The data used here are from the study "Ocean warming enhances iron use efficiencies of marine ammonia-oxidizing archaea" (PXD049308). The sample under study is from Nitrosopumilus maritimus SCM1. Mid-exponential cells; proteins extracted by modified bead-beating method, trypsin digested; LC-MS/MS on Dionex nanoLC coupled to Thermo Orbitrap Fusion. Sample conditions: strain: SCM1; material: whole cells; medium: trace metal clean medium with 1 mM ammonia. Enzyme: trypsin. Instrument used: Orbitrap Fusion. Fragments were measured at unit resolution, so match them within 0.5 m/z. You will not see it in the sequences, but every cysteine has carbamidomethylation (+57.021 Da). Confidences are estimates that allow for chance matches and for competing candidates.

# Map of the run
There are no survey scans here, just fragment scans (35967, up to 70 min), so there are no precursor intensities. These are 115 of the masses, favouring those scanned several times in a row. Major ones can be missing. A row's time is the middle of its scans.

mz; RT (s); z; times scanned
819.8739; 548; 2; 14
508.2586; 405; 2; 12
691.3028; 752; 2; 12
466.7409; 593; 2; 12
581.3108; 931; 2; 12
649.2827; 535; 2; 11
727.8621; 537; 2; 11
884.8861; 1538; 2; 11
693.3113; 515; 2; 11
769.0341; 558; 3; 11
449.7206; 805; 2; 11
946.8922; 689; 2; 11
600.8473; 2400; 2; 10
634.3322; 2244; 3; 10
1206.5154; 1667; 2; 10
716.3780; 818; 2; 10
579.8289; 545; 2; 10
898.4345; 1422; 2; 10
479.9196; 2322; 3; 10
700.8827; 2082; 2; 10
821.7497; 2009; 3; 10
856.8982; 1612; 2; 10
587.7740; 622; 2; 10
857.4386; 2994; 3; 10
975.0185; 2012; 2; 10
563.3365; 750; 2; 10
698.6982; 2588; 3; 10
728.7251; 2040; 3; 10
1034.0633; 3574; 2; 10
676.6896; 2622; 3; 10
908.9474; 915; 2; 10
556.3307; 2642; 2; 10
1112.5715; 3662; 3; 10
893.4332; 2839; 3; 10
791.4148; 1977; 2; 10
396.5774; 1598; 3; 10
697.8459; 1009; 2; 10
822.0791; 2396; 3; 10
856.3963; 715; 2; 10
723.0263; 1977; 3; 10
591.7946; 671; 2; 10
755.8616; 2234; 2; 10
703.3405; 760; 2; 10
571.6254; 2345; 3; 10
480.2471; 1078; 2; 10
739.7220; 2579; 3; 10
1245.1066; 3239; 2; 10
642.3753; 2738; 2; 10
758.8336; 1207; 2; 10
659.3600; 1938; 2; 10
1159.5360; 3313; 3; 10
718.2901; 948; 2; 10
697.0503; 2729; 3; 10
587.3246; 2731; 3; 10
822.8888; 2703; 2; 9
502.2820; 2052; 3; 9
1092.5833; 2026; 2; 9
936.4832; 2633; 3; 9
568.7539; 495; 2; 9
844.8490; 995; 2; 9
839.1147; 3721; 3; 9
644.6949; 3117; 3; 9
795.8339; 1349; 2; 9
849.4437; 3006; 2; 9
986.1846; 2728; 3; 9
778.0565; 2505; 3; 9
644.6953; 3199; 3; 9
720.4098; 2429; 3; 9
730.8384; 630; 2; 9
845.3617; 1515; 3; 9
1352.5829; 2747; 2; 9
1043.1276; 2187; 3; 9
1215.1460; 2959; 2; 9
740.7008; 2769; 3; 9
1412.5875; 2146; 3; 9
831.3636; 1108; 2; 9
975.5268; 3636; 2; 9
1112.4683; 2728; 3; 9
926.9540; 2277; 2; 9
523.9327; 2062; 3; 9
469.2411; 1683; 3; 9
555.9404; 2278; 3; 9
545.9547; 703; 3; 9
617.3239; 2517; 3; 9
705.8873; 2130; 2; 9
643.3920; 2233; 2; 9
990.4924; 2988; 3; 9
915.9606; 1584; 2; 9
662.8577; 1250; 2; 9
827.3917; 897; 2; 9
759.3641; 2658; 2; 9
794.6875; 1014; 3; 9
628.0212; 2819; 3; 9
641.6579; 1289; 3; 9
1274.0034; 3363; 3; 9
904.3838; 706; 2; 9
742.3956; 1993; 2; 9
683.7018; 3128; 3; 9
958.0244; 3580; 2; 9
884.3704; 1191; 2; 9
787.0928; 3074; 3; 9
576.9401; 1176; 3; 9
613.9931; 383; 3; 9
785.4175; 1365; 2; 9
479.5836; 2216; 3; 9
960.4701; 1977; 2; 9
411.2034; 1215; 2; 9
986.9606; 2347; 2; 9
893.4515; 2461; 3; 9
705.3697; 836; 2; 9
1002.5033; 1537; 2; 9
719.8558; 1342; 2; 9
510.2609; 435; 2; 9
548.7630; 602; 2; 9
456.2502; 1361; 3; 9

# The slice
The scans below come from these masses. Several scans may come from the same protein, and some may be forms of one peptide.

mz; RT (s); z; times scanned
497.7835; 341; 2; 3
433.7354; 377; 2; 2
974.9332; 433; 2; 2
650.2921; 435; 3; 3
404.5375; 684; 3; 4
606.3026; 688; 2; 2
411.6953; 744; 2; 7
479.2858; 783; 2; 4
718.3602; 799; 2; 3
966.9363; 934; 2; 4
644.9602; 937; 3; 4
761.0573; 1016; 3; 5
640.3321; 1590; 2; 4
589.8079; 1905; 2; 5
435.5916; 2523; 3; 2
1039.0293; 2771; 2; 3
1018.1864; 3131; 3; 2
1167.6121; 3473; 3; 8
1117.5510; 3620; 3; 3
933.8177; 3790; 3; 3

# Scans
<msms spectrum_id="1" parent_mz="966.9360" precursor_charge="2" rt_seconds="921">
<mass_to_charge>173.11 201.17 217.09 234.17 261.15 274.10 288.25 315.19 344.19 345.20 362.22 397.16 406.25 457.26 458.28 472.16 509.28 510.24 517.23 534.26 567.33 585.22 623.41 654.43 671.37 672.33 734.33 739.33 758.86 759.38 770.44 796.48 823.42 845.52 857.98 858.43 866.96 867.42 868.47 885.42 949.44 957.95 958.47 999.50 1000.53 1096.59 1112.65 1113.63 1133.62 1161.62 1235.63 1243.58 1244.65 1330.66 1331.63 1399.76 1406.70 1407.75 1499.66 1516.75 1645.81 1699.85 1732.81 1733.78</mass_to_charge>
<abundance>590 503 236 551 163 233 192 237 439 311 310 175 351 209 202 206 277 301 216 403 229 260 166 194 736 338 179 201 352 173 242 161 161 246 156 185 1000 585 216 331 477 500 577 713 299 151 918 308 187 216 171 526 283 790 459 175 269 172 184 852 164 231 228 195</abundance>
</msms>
Annotation:
234.17  y2
406.25  y4
534.26  y5
671.37  y6
770.44  y7
885.42  y8
999.50  y9
1112.65  y10
1243.58  y11
1330.66  y12
1516.75  y14
758.86  y14²⁺
1645.81  y15
823.42  y15²⁺
1732.81  y16
866.96  y16²⁺
201.17  b2
288.25  b3
1399.76  b13
1699.85  b16
217.09  y2-NH3
517.23  y5-NH3
1499.66  y14-NH3
857.98  y16-H2O²⁺
457.26  b5-NH3
585.22  b6-H2O
173.11  a2
957.95  p-H2O²⁺
672.33  y6+i
1000.53  y9+i
1113.63  y10+i
1244.65  y11+i
1331.63  y12+i
1733.78  y16+i
Assignment: TVSEGESMLNDVHQGDSK (very high, 99%)
From: DNA primase DnaG (dnaG, A9A2F9)

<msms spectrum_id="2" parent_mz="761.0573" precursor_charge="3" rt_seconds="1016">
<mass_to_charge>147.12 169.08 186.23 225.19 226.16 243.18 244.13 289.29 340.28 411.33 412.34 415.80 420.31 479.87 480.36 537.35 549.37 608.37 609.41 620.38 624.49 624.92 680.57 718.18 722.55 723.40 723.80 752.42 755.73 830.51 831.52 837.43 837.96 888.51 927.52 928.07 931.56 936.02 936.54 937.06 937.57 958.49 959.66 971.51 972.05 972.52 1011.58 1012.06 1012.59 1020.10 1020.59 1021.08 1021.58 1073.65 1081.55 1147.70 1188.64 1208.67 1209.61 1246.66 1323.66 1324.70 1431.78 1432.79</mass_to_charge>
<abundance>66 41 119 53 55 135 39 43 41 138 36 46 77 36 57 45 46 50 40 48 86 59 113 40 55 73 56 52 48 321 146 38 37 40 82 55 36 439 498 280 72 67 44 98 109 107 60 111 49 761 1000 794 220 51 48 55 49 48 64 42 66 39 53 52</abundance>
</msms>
Annotation:
147.12  y1
289.29  y3
420.31  y4
549.37  y5
620.38  y6
830.51  y8
415.80  y8²⁺
958.49  y9
479.87  y9²⁺
1073.65  y10
537.35  y10²⁺
1188.64  y11
1431.78  y13
936.02  y17²⁺
624.49  y17³⁺
971.51  y18²⁺
1020.10  y19²⁺
680.57  y19³⁺
243.18  b3
340.28  b4
411.33  b5
609.41  b7
722.55  b8
1208.67  b12
1323.66  b13
931.56  b18²⁺
225.19  b3-H2O
226.16  b3-NH3
412.34  b5+i
959.66  y9+i
1324.70  b13+i
1432.79  y13+i
Assignment: GGKPAPTLQNEDDKPLAEMAAK (very high, 99%)
From: DNA primase DnaG (dnaG, A9A2F9)

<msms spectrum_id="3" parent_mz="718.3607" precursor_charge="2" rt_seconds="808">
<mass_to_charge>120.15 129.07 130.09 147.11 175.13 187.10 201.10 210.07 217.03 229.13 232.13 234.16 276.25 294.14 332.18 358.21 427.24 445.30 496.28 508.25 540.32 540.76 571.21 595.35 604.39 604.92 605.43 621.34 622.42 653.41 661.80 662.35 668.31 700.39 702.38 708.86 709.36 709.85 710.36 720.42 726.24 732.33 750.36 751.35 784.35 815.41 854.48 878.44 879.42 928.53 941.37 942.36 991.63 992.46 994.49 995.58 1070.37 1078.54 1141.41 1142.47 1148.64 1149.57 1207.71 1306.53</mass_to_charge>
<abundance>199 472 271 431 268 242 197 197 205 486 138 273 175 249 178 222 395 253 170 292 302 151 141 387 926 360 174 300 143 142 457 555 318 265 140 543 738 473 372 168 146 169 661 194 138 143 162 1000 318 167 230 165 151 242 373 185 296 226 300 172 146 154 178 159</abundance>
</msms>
Annotation:
147.11  y1
234.16  y2
508.25  y4
621.34  y5
750.36  y6
878.44  y7
991.63  y8
496.28  y8²⁺
1078.54  y9
1207.71  y10
604.39  y10²⁺
661.80  y11²⁺
229.13  b2
358.21  b3
445.30  b4
815.41  b7
928.53  b8
129.07  y1-H2O
217.03  y2-NH3
732.33  y6-H2O
427.24  b4-H2O
201.10  a2
709.36  p-H2O²⁺
622.42  y5+i
751.35  y6+i
879.42  y7+i
Assignment: IDESIKELCNSK (very high, 99%)
From: DNA primase DnaG (dnaG, A9A2F9)

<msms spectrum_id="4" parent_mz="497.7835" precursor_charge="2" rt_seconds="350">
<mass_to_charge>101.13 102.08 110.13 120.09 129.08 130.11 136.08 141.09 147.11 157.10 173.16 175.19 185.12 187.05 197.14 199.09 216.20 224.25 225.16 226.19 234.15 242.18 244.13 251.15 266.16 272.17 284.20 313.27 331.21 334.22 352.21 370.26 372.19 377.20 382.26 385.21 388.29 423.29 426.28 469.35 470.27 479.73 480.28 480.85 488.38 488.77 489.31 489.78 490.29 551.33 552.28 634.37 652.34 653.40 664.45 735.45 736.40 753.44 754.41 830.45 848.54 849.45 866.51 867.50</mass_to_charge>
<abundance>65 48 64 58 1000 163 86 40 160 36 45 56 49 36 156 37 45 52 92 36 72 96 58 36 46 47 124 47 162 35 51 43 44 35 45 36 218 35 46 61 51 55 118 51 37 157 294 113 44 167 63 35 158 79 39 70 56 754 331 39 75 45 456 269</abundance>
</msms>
Annotation:
147.11  y1
234.15  y2
331.21  y3
388.29  y4
551.33  y5
652.34  y6
753.44  y7
377.20  y7²⁺
866.51  y8
242.18  b2
664.45  b6
129.08  y1-H2O
216.20  y2-H2O
313.27  y3-H2O
370.26  y4-H2O
634.37  y6-H2O
735.45  y7-H2O
224.25  b2-H2O
225.16  b2-NH3
426.28  b4-H2O
830.45  b8-H2O
101.13  a1
488.77  p-H2O²⁺
136.08  immonium Y
552.28  y5+i
653.40  y6+i
754.41  y7+i
867.50  y8+i
Assignment: KLTTYGPSK (very high, 99%)
From: DNA primase DnaG (dnaG, A9A2F9)

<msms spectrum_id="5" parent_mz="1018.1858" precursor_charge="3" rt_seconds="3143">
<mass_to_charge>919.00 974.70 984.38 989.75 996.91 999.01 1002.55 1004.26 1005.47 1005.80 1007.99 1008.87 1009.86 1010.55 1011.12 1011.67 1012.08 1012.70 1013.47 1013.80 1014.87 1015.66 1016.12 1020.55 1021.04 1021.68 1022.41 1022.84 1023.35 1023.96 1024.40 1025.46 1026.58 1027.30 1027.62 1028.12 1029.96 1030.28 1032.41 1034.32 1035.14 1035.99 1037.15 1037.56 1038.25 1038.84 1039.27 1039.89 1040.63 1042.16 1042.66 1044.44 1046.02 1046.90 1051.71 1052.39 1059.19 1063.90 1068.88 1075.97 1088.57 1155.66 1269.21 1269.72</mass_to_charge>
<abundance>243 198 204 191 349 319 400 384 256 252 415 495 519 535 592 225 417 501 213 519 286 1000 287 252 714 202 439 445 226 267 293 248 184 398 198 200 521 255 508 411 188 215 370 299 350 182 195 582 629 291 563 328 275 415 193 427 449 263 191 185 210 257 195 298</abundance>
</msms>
Annotation: none made
Assignment: none found

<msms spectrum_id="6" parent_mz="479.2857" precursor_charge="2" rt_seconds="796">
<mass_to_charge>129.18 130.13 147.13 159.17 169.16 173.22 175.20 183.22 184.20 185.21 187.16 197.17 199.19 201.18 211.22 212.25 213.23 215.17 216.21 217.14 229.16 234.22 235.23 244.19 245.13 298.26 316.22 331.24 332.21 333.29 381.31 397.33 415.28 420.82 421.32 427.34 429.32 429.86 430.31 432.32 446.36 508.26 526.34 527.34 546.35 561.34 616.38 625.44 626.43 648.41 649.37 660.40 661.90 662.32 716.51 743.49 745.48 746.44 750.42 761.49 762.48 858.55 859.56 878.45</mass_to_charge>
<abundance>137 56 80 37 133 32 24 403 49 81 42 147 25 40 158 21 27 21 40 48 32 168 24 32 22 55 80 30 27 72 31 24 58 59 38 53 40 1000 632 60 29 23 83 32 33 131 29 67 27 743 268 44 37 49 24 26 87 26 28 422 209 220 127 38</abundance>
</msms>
Annotation:
147.13  y1
234.22  y2
333.29  y3
432.32  y4
561.34  y5
648.41  y6
761.49  y7
381.31  y7²⁺
858.55  y8
429.86  y8²⁺
197.17  b2
397.33  b4
526.34  b5
625.44  b6
129.18  y1-H2O
216.21  y2-H2O
217.14  y2-NH3
415.28  y4-NH3
743.49  y7-H2O
508.26  b5-H2O
169.16  a2
527.34  b5+i
626.43  b6+i
649.37  y6+i
762.48  y7+i
859.56  y8+i
Assignment: VPISEVVSK (very high, 99%)
From: DNA primase DnaG (dnaG, A9A2F9)

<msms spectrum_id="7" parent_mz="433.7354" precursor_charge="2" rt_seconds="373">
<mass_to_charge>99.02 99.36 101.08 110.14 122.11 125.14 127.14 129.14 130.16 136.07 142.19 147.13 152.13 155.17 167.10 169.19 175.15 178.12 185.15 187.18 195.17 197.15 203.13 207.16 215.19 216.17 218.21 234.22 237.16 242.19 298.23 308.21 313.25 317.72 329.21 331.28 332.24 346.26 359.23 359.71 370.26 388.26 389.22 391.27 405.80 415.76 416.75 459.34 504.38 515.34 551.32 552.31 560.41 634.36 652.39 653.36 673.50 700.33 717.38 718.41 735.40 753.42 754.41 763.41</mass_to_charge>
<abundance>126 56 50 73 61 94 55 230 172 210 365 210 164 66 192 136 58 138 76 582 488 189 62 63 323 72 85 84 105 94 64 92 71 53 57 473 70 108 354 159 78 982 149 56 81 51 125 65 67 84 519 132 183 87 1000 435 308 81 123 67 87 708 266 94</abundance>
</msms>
Relative to scan 4, the neutral mass is about 128.10 Da lighter. The peaks in common include scan 4's y1, y2, y3, y4, y5, y6 and y7.
Annotation:
147.13  y1
234.22  y2
331.28  y3
388.26  y4
551.32  y5
652.39  y6
753.42  y7
215.19  b2
129.14  y1-H2O
313.25  y3-H2O
370.26  y4-H2O
634.36  y6-H2O
735.40  y7-H2O
197.15  b2-H2O
298.23  b3-H2O
187.18  a2
136.07  immonium Y
389.22  y4+i
552.31  y5+i
653.36  y6+i
754.41  y7+i
Assignment: LTTYGPSK (very high, 99%)
From: DNA primase DnaG (dnaG, A9A2F9)

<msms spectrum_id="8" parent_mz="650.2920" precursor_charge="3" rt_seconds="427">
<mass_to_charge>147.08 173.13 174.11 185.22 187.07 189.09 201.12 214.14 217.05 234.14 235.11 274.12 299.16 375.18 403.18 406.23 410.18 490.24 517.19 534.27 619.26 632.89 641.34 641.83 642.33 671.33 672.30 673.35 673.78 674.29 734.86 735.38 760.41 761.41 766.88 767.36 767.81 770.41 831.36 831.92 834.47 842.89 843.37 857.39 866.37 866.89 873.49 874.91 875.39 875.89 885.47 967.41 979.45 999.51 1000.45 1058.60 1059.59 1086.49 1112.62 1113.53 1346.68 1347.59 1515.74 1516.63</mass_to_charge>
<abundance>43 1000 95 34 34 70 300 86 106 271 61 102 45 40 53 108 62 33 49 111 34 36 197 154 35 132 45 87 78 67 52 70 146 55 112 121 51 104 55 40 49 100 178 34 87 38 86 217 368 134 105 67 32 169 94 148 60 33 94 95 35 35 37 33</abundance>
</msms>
Relative to scan 1, this peptide measures about 16.00 Da heavier. Recurring here: scan 1's y2, y4, y5, y6, y7, y8, y9 and y10. Shifted by that mass, divided by the ion's charge: scan 1's y12 to 1346.68, y14²⁺ to 766.88, y15²⁺ to 831.36, y16²⁺ to 874.91.
Annotation:
147.08  y1
234.14  y2
406.23  y4
534.27  y5
671.33  y6
770.41  y7
885.47  y8
999.51  y9
1112.62  y10
1346.68  y12
673.78  y12²⁺
766.88  y14²⁺
831.36  y15²⁺
874.91  y16²⁺
201.12  b2
217.05  y2-NH3
517.19  y5-NH3
173.13  a2
1000.45  y9+i
1347.59  y12+i
Assignment: TVSEGESM[Oxidation]LNDVHQGDSK (very high, 99%)
From: DNA primase DnaG (dnaG, A9A2F9)

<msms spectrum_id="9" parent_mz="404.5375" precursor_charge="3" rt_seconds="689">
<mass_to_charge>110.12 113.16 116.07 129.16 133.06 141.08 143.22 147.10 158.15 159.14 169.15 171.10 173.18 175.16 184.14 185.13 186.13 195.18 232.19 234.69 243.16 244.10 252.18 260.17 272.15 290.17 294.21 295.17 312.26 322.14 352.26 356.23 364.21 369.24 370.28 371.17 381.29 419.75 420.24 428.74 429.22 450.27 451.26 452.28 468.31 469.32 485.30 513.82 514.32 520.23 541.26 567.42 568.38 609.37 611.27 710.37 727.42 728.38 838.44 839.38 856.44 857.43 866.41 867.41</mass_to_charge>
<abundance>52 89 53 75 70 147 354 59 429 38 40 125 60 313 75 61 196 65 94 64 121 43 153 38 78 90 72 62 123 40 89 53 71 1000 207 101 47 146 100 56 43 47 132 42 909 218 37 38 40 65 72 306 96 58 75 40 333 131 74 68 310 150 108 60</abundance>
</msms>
Annotation:
175.16  y1
312.26  y2
369.24  y3
468.31  y4
567.42  y5
727.42  y6
856.44  y7
428.74  y7²⁺
513.82  y9²⁺
186.13  b2
356.23  b4
294.21  y2-H2O
352.26  y3-NH3
450.27  y4-H2O
710.37  y6-NH3
838.44  y7-H2O
419.75  y7-H2O²⁺
169.15  b2-NH3
158.15  a2
243.16  b3 or b5²⁺
110.12  immonium H
370.28  y3+i
469.32  y4+i
568.38  y5+i
728.38  y6+i
857.43  y7+i
Assignment: NAGIECVVGHR (very high, 99%)
From: DNA primase DnaG (dnaG, A9A2F9)

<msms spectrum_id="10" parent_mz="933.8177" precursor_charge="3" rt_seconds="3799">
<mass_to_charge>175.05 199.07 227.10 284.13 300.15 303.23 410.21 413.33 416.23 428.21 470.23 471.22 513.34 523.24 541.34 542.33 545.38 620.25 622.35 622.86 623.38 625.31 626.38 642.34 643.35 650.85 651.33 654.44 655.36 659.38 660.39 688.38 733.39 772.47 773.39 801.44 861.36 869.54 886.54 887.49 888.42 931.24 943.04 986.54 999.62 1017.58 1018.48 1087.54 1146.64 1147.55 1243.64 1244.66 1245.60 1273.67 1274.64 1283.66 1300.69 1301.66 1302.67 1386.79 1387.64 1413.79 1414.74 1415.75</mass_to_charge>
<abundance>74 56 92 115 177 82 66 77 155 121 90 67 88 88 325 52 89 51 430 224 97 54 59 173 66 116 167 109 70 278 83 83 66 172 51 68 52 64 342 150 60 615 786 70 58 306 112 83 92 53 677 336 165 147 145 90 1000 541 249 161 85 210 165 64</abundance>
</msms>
Annotation:
175.05  y1
303.23  y2
416.23  y3
545.38  y4
659.38  y5
772.47  y6
886.54  y7
1017.58  y8
1146.64  y9
1243.64  y10
622.35  y10²⁺
1300.69  y11
650.85  y11²⁺
1413.79  y12
300.15  b3
413.33  b4
470.23  b5
541.34  b6
654.44  b7
801.44  b8
986.54  b10
1087.54  b11
1273.67  b13
1386.79  b14
642.34  y5-NH3
869.54  y7-NH3
999.62  y8-H2O
1283.66  y11-NH3
523.24  b6-H2O
513.34  a6
626.38  a7
542.33  b6+i
643.35  y5-NH3+i
660.39  y5+i
773.39  y6+i
887.49  y7+i
1018.48  y8+i
1147.55  y9+i
1244.66  y10+i
1274.64  b13+i
1301.66  y11+i
1387.64  b14+i
1414.74  y12+i
Assignment: ADIIGAIFGQTEGLLGPEMNLNELQR (very high, 99%)
From: DNA primase DnaG (dnaG, A9A2F9)

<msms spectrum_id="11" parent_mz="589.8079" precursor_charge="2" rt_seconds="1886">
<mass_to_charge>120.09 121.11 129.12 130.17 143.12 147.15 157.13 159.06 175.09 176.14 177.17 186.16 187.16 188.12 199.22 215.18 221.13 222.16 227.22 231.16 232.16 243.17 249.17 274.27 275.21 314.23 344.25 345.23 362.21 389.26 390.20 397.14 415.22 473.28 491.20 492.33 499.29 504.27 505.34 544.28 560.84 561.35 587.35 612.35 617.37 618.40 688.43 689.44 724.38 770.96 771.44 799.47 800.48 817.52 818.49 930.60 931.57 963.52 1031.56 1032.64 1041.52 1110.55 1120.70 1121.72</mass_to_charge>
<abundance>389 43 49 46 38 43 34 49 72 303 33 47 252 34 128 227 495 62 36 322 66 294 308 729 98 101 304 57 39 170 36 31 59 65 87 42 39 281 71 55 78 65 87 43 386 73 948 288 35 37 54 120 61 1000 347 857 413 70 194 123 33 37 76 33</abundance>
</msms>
Annotation:
175.09  y1
274.27  y2
389.26  y3
504.27  y4
617.37  y5
688.43  y6
817.52  y7
930.60  y8
1031.56  y9
249.17  b2
362.21  b3
491.20  b4
157.13  y1-H2O
799.47  y7-H2O
231.16  b2-H2O
344.25  b3-H2O
473.28  b4-H2O
544.28  b5-H2O
221.13  a2
390.20  y3+i
505.34  y4+i
618.40  y5+i
689.44  y6+i
818.49  y7+i
931.57  y8+i
1032.64  y9+i
Assignment: FTLEAIDDVR (very high, 99%)
From: DNA primase DnaG (dnaG, A9A2F9)

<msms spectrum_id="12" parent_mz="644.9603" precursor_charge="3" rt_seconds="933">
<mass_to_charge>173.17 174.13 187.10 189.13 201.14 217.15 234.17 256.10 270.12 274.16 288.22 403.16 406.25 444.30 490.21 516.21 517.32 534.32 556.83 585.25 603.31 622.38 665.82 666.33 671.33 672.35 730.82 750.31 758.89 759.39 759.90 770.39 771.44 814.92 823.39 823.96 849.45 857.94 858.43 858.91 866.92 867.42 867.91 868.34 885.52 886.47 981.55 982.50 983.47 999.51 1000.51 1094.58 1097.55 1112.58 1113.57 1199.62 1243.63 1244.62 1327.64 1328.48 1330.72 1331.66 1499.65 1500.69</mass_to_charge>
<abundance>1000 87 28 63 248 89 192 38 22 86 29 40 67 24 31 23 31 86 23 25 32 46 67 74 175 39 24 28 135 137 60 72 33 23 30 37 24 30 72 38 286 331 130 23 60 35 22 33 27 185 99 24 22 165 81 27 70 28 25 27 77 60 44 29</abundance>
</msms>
Same neutral mass as scan 1, at another charge and at about the same time. Recurring here: that scan's y8, y9, y10, y11, y12, y14²⁺, y15²⁺ and y16²⁺.
Annotation:
234.17  y2
406.25  y4
534.32  y5
671.33  y6
770.39  y7
885.52  y8
999.51  y9
1112.58  y10
556.83  y10²⁺
1243.63  y11
622.38  y11²⁺
1330.72  y12
665.82  y12²⁺
758.89  y14²⁺
823.39  y15²⁺
866.92  y16²⁺
201.14  b2
288.22  b3
603.31  b6
217.15  y2-NH3
517.32  y5-NH3
982.50  y9-NH3
1094.58  y10-H2O
857.94  y16-H2O²⁺
270.12  b3-H2O
585.25  b6-H2O
173.17  a2
771.44  y7+i
886.47  y8+i
1000.51  y9+i
1113.57  y10+i
1331.66  y12+i
Assignment: TVSEGESMLNDVHQGDSK (very high, 99%)
From: DNA primase DnaG (dnaG, A9A2F9)

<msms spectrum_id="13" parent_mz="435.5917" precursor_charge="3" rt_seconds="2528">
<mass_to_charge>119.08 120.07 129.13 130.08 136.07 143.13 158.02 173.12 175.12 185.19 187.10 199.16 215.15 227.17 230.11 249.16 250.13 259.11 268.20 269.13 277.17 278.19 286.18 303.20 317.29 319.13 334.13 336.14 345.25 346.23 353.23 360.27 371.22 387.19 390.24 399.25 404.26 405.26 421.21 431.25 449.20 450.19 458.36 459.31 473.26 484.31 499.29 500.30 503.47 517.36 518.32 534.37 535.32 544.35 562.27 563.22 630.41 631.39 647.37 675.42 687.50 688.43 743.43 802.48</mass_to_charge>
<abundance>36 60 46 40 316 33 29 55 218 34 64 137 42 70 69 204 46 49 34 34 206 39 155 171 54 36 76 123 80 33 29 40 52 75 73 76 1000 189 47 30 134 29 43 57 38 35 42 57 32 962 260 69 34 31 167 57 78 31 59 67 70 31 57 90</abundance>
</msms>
Annotation:
175.12  y1
303.20  y2
404.26  y3
517.36  y4
630.41  y5
687.50  y6
802.48  y7
458.36  y8²⁺
277.17  b2
390.24  b3
503.47  b4
675.42  b6
286.18  y2-NH3
387.19  y3-NH3
499.29  y4-H2O
500.30  y4-NH3
449.20  y8-H2O²⁺
562.27  y10-H2O²⁺
249.16  a2
136.07  immonium Y
405.26  y3+i
518.32  y4+i
631.39  y5+i
688.43  y6+i
Assignment: YLLLDGIITQR (very high, 99%)
From: DNA primase DnaG (dnaG, A9A2F9)

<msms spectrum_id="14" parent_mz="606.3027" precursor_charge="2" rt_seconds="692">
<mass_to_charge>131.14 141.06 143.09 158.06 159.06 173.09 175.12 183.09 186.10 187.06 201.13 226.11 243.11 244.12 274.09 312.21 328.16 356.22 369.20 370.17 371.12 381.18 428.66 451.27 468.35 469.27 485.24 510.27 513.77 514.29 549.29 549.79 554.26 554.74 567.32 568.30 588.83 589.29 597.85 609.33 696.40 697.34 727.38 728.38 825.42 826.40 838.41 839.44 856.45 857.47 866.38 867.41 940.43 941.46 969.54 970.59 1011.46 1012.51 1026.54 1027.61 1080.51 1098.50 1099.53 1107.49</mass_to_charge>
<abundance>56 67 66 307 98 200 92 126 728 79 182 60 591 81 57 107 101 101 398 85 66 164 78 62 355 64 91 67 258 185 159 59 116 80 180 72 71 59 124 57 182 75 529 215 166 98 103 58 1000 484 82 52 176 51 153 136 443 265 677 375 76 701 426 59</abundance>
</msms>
Same neutral mass as scan 9, in a different charge state and at about the same time. Recurring here: that scan's y2, y3, y4, y5, y6, y7, y7²⁺ and y9²⁺.
Annotation:
175.12  y1
312.21  y2
369.20  y3
468.35  y4
567.32  y5
727.38  y6
856.45  y7
428.66  y7²⁺
969.54  y8
1026.54  y9
513.77  y9²⁺
186.10  b2
243.11  b3
356.22  b4
485.24  b5
451.27  y4-NH3
838.41  y7-H2O
1080.51  y10-NH3
226.11  b3-NH3
825.42  b8-H2O
158.06  a2
328.16  a4
549.29  y10²⁺ or y5-H2O
370.17  y3+i
469.27  y4+i
568.30  y5+i
728.38  y6+i
857.47  y7+i
1027.61  y9+i
Assignment: NAGIECVVGHR (very high, 99%)
From: DNA primase DnaG (dnaG, A9A2F9)

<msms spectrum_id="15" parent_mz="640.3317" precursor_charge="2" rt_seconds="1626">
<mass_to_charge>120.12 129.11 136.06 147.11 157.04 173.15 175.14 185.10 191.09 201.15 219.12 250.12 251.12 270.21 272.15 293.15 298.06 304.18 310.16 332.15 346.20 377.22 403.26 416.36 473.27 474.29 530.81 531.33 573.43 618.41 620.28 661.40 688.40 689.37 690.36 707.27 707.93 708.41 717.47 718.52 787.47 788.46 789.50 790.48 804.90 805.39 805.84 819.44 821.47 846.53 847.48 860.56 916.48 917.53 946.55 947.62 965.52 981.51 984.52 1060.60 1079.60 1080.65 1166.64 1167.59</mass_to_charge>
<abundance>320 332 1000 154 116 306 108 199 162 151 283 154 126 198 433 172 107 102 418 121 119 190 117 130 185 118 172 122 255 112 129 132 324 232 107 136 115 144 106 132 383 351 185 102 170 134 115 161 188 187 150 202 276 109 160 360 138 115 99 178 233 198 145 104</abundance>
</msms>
Annotation:
175.14  y1
304.18  y2
403.26  y3
573.43  y5
688.40  y6
787.47  y7
916.48  y8
1079.60  y9
1166.64  y10
201.15  b2
707.27  b6
157.04  y1-H2O
346.20  b3-H2O
173.15  a2
136.06  immonium Y
917.53  y8+i
1080.65  y9+i
1167.59  y10+i
Assignment: LSYEVDGLVER (very high, 99%)
From: DNA primase DnaG (dnaG, A9A2F9)

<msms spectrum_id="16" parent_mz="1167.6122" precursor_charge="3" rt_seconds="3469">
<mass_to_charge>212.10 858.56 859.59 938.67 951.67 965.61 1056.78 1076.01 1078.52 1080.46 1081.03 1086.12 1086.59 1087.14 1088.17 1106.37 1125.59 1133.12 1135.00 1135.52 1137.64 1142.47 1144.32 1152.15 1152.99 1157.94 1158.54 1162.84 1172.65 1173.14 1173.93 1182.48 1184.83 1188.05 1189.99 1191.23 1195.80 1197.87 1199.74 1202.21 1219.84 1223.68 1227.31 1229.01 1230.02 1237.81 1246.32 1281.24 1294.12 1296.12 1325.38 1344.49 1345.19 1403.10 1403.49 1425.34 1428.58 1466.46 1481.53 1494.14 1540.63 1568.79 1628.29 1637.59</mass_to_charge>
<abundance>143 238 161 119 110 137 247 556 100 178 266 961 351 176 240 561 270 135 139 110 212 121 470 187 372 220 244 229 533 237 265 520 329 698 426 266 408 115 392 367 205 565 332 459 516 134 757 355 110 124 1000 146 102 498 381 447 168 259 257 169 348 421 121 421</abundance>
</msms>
Annotation:
858.56  y8
1172.65  y22²⁺
1294.12  y24²⁺
1344.49  y25²⁺
1628.29  y30²⁺
1135.52  b21²⁺
1199.74  b22-H2O²⁺
1078.52  b20²⁺ or y20-H2O²⁺
859.59  y8+i
Assignment: VFPNLNETLEAVALDGDNNEIFKVPISEVVSK (high, 90%)
From: DNA primase DnaG (dnaG, A9A2F9)

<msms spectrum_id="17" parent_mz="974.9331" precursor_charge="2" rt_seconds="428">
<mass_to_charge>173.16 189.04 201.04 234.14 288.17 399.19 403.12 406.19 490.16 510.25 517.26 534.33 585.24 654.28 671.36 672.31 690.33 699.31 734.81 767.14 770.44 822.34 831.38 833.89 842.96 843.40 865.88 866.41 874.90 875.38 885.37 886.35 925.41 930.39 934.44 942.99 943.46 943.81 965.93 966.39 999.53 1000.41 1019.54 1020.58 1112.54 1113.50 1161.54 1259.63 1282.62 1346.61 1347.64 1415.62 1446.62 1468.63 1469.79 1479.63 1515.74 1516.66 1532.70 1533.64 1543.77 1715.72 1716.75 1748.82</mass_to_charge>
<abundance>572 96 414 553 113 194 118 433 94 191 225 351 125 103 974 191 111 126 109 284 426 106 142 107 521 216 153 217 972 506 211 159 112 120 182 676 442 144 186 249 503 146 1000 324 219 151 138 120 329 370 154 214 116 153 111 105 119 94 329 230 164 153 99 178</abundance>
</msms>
The same neutral mass as scan 8, at another charge and at about the same time. The peaks in common include that scan's y7, y8, y9, y10, y12, y14²⁺, y15²⁺ and y16²⁺.
Annotation:
234.14  y2
406.19  y4
534.33  y5
671.36  y6
770.44  y7
885.37  y8
999.53  y9
1112.54  y10
1259.63  y11
1346.61  y12
1532.70  y14
767.14  y14²⁺
831.38  y15²⁺
1748.82  y16
874.90  y16²⁺
201.04  b2
288.17  b3
690.33  b7
1415.62  b13
1543.77  b14
1715.72  b16
517.26  y5-NH3
654.28  y6-NH3
822.34  y15-H2O²⁺
865.88  y16-H2O²⁺
399.19  b4-H2O
585.24  b6-H2O
1161.54  b11-H2O
173.16  a2
1515.74  a14 or y14-NH3
965.93  p-H2O²⁺
1000.41  y9+i
1113.50  y10+i
1347.64  y12+i
1533.64  y14+i
1716.75  b16+i
Assignment: TVSEGESM[Oxidation]LNDVHQGDSK (very high, 99%)
From: DNA primase DnaG (dnaG, A9A2F9)

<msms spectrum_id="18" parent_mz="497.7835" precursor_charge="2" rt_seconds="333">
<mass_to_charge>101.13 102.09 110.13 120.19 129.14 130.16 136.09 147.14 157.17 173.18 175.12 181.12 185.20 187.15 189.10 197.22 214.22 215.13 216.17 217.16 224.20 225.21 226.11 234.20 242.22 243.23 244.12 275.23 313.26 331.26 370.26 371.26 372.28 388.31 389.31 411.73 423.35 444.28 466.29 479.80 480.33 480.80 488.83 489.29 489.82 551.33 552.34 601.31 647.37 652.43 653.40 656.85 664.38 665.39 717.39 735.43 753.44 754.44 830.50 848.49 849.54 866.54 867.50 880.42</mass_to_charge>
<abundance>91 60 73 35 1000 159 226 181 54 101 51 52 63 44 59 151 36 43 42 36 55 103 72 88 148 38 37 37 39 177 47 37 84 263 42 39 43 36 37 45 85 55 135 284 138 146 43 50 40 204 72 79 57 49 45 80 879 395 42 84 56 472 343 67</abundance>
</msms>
Same precursor as scan 4 and at about the same time. Recurring here: that scan's y1, y2, y3, y4, y5, y6, y7 and y8.
Annotation:
147.14  y1
234.20  y2
331.26  y3
388.31  y4
551.33  y5
652.43  y6
753.44  y7
866.54  y8
242.22  b2
444.28  b4
664.38  b6
848.49  b8
129.14  y1-H2O
313.26  y3-H2O
370.26  y4-H2O
735.43  y7-H2O
224.20  b2-H2O
225.21  b2-NH3
647.37  b6-NH3
830.50  b8-H2O
101.13  a1
214.22  a2
488.83  p-H2O²⁺
136.09  immonium Y
389.31  y4+i
552.34  y5+i
653.40  y6+i
754.44  y7+i
Assignment: KLTTYGPSK (very high, 99%)
From: DNA primase DnaG (dnaG, A9A2F9)

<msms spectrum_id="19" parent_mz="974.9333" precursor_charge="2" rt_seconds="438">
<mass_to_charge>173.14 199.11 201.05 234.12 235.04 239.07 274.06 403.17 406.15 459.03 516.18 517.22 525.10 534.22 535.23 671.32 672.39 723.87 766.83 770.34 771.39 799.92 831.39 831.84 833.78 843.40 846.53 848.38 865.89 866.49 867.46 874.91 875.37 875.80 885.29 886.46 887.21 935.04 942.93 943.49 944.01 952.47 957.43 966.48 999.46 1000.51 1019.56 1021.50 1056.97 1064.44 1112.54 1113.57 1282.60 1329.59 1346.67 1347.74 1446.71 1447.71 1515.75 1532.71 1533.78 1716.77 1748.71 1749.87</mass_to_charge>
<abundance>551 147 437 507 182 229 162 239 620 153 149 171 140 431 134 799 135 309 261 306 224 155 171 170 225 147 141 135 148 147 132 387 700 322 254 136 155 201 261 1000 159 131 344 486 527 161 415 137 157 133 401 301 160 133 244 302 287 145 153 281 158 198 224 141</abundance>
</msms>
Same precursor as scan 17 and at about the same time. Recurring here: scan 17's y9, y10, y12, y14, y14²⁺, y15²⁺, y16 and y16²⁺.
Annotation:
234.12  y2
406.15  y4
534.22  y5
671.32  y6
770.34  y7
885.29  y8
999.46  y9
1112.54  y10
1346.67  y12
1532.71  y14
766.83  y14²⁺
831.39  y15²⁺
1748.71  y16
875.37  y16²⁺
201.05  b2
1064.44  b10
516.18  y5-H2O
517.22  y5-NH3
1329.59  y12-NH3
865.89  y16-H2O²⁺
173.14  a2
535.23  y5+i
672.39  y6+i
886.46  y8+i
1000.51  y9+i
1113.57  y10+i
1533.78  y14+i
1749.87  y16+i
Assignment: TVSEGESM[Oxidation]LNDVHQGDSK (very high, 99%)
From: DNA primase DnaG (dnaG, A9A2F9)

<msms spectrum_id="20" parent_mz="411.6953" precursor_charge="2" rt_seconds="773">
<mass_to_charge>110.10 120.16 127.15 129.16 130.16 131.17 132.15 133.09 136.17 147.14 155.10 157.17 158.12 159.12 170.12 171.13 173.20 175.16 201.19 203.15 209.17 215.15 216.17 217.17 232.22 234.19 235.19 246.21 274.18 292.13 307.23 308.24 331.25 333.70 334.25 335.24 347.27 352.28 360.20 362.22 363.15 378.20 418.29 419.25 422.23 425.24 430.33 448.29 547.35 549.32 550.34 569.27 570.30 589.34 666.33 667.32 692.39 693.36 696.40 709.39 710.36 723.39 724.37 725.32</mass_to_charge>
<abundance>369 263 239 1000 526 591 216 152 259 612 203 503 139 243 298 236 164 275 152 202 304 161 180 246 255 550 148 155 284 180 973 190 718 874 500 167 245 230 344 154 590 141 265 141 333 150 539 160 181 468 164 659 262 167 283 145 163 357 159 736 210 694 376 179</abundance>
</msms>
Annotation:
147.14  y1
307.23  y2
422.23  y3
569.27  y4
666.33  y5
333.70  y5²⁺
723.39  y6
362.22  y6²⁺
157.17  b2
129.16  a2
120.16  immonium F
570.30  y4+i
667.32  y5+i
724.37  y6+i
Assignment: VGPFDCK (very high, 99%)
From: DNA primase DnaG (dnaG, A9A2F9)

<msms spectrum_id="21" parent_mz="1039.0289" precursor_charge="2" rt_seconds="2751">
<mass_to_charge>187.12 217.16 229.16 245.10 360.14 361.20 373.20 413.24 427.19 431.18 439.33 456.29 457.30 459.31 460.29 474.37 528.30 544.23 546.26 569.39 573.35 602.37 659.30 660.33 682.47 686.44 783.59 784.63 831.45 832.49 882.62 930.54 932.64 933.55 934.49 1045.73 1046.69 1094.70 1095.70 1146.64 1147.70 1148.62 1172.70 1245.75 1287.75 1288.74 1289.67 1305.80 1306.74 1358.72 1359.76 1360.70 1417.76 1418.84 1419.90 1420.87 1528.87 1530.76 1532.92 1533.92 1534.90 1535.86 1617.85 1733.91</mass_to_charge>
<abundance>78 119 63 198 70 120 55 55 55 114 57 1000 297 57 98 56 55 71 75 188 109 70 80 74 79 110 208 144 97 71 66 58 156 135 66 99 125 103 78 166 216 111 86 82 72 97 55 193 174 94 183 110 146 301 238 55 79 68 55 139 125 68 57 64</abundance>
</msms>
Annotation:
361.20  y3
460.29  y4
573.35  y5
686.44  y6
1172.70  y10
1287.75  y11
1358.72  y12
1528.87  y14
1617.85  b15
187.12  a2
Assignment: LTCSSGLADSNWVILVEGR (high, 90%)
From: DNA primase DnaG (dnaG, A9A2F9)

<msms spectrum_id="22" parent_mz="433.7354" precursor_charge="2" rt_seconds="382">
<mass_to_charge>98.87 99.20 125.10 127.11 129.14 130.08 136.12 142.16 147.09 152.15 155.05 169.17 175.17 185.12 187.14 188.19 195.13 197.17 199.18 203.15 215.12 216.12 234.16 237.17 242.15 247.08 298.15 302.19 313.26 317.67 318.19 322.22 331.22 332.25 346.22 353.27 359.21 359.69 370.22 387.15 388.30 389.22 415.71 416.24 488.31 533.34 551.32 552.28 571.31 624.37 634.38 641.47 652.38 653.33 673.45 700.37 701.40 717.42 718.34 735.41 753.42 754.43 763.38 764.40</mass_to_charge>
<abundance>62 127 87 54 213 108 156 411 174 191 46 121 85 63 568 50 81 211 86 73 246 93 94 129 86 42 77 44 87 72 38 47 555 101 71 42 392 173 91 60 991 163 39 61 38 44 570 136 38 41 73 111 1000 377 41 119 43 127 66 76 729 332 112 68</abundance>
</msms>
Same precursor as scan 7 and at about the same time. Shared peaks include scan 7's b2, y1, y2, y3, y4, y5, y6 and y7.
Annotation:
147.09  y1
234.16  y2
331.22  y3
388.30  y4
551.32  y5
652.38  y6
753.42  y7
215.12  b2
129.14  y1-H2O
313.26  y3-H2O
370.22  y4-H2O
533.34  y5-H2O
634.38  y6-H2O
735.41  y7-H2O
197.17  b2-H2O
298.15  b3-H2O
187.14  a2
136.12  immonium Y
389.22  y4+i
552.28  y5+i
653.33  y6+i
754.43  y7+i
Assignment: LTTYGPSK (very high, 99%)
From: DNA primase DnaG (dnaG, A9A2F9)

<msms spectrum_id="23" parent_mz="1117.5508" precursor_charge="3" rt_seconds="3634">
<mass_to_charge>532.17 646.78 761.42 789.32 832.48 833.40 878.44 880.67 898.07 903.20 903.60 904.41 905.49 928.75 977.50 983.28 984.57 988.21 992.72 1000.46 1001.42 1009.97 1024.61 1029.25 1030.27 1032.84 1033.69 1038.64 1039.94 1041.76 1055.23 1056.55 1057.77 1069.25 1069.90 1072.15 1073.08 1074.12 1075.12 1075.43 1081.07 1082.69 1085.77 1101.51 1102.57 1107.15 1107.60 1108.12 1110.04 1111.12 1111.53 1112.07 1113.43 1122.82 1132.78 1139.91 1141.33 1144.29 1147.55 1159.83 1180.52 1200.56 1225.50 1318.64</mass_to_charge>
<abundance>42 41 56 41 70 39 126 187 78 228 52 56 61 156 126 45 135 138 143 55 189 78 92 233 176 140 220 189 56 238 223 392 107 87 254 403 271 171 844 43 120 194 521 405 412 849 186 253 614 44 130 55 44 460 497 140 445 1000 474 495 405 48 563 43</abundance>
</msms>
Annotation:
761.42  y7
832.48  y8
903.60  y9
1200.56  y12
903.20  y17²⁺
988.21  y19-H2O²⁺
1000.46  b11-NH3
Assignment: TTANTTAGDALIPMSTDIDTCALIAAGIESIDK (high, 90%)
From: DNA primase DnaG (dnaG, A9A2F9)

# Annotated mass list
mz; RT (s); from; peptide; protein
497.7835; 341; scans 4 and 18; KLTTYGPSK; dnaG
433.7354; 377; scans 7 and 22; LTTYGPSK; dnaG
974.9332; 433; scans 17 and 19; TVSEGESM[Oxidation]LNDVHQGDSK; dnaG
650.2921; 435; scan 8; TVSEGESM[Oxidation]LNDVHQGDSK; dnaG
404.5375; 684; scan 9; NAGIECVVGHR; dnaG
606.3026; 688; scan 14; NAGIECVVGHR; dnaG
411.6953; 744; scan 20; VGPFDCK; dnaG
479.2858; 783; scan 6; VPISEVVSK; dnaG
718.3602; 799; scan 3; IDESIKELCNSK; dnaG
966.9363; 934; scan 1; TVSEGESMLNDVHQGDSK; dnaG
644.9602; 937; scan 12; TVSEGESMLNDVHQGDSK; dnaG
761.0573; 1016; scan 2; GGKPAPTLQNEDDKPLAEMAAK; dnaG
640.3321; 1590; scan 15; LSYEVDGLVER; dnaG
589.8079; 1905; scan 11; FTLEAIDDVR; dnaG
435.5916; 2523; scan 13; YLLLDGIITQR; dnaG
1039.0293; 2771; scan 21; LTCSSGLADSNWVILVEGR; dnaG
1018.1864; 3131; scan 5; not assigned; -
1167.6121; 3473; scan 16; VFPNLNETLEAVALDGDNNEIFKVPISEVVSK; dnaG
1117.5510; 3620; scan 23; TTANTTAGDALIPMSTDIDTCALIAAGIESIDK; dnaG
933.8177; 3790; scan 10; ADIIGAIFGQTEGLLGPEMNLNELQR; dnaG

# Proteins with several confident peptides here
- Scans 1, 2, 3, 4, 6, 7, 8, 9, 10, 11, 12, 13, 14, 15, 16, 17, 18, 19, 20, 21, 22 and 23: 15 peptides of DNA primase DnaG (dnaG, A9A2F9). These scans cover residues 13-49, 62-111, 133-178, 200-211, 270-323, 332-342 and 349-359 of its 380 residues.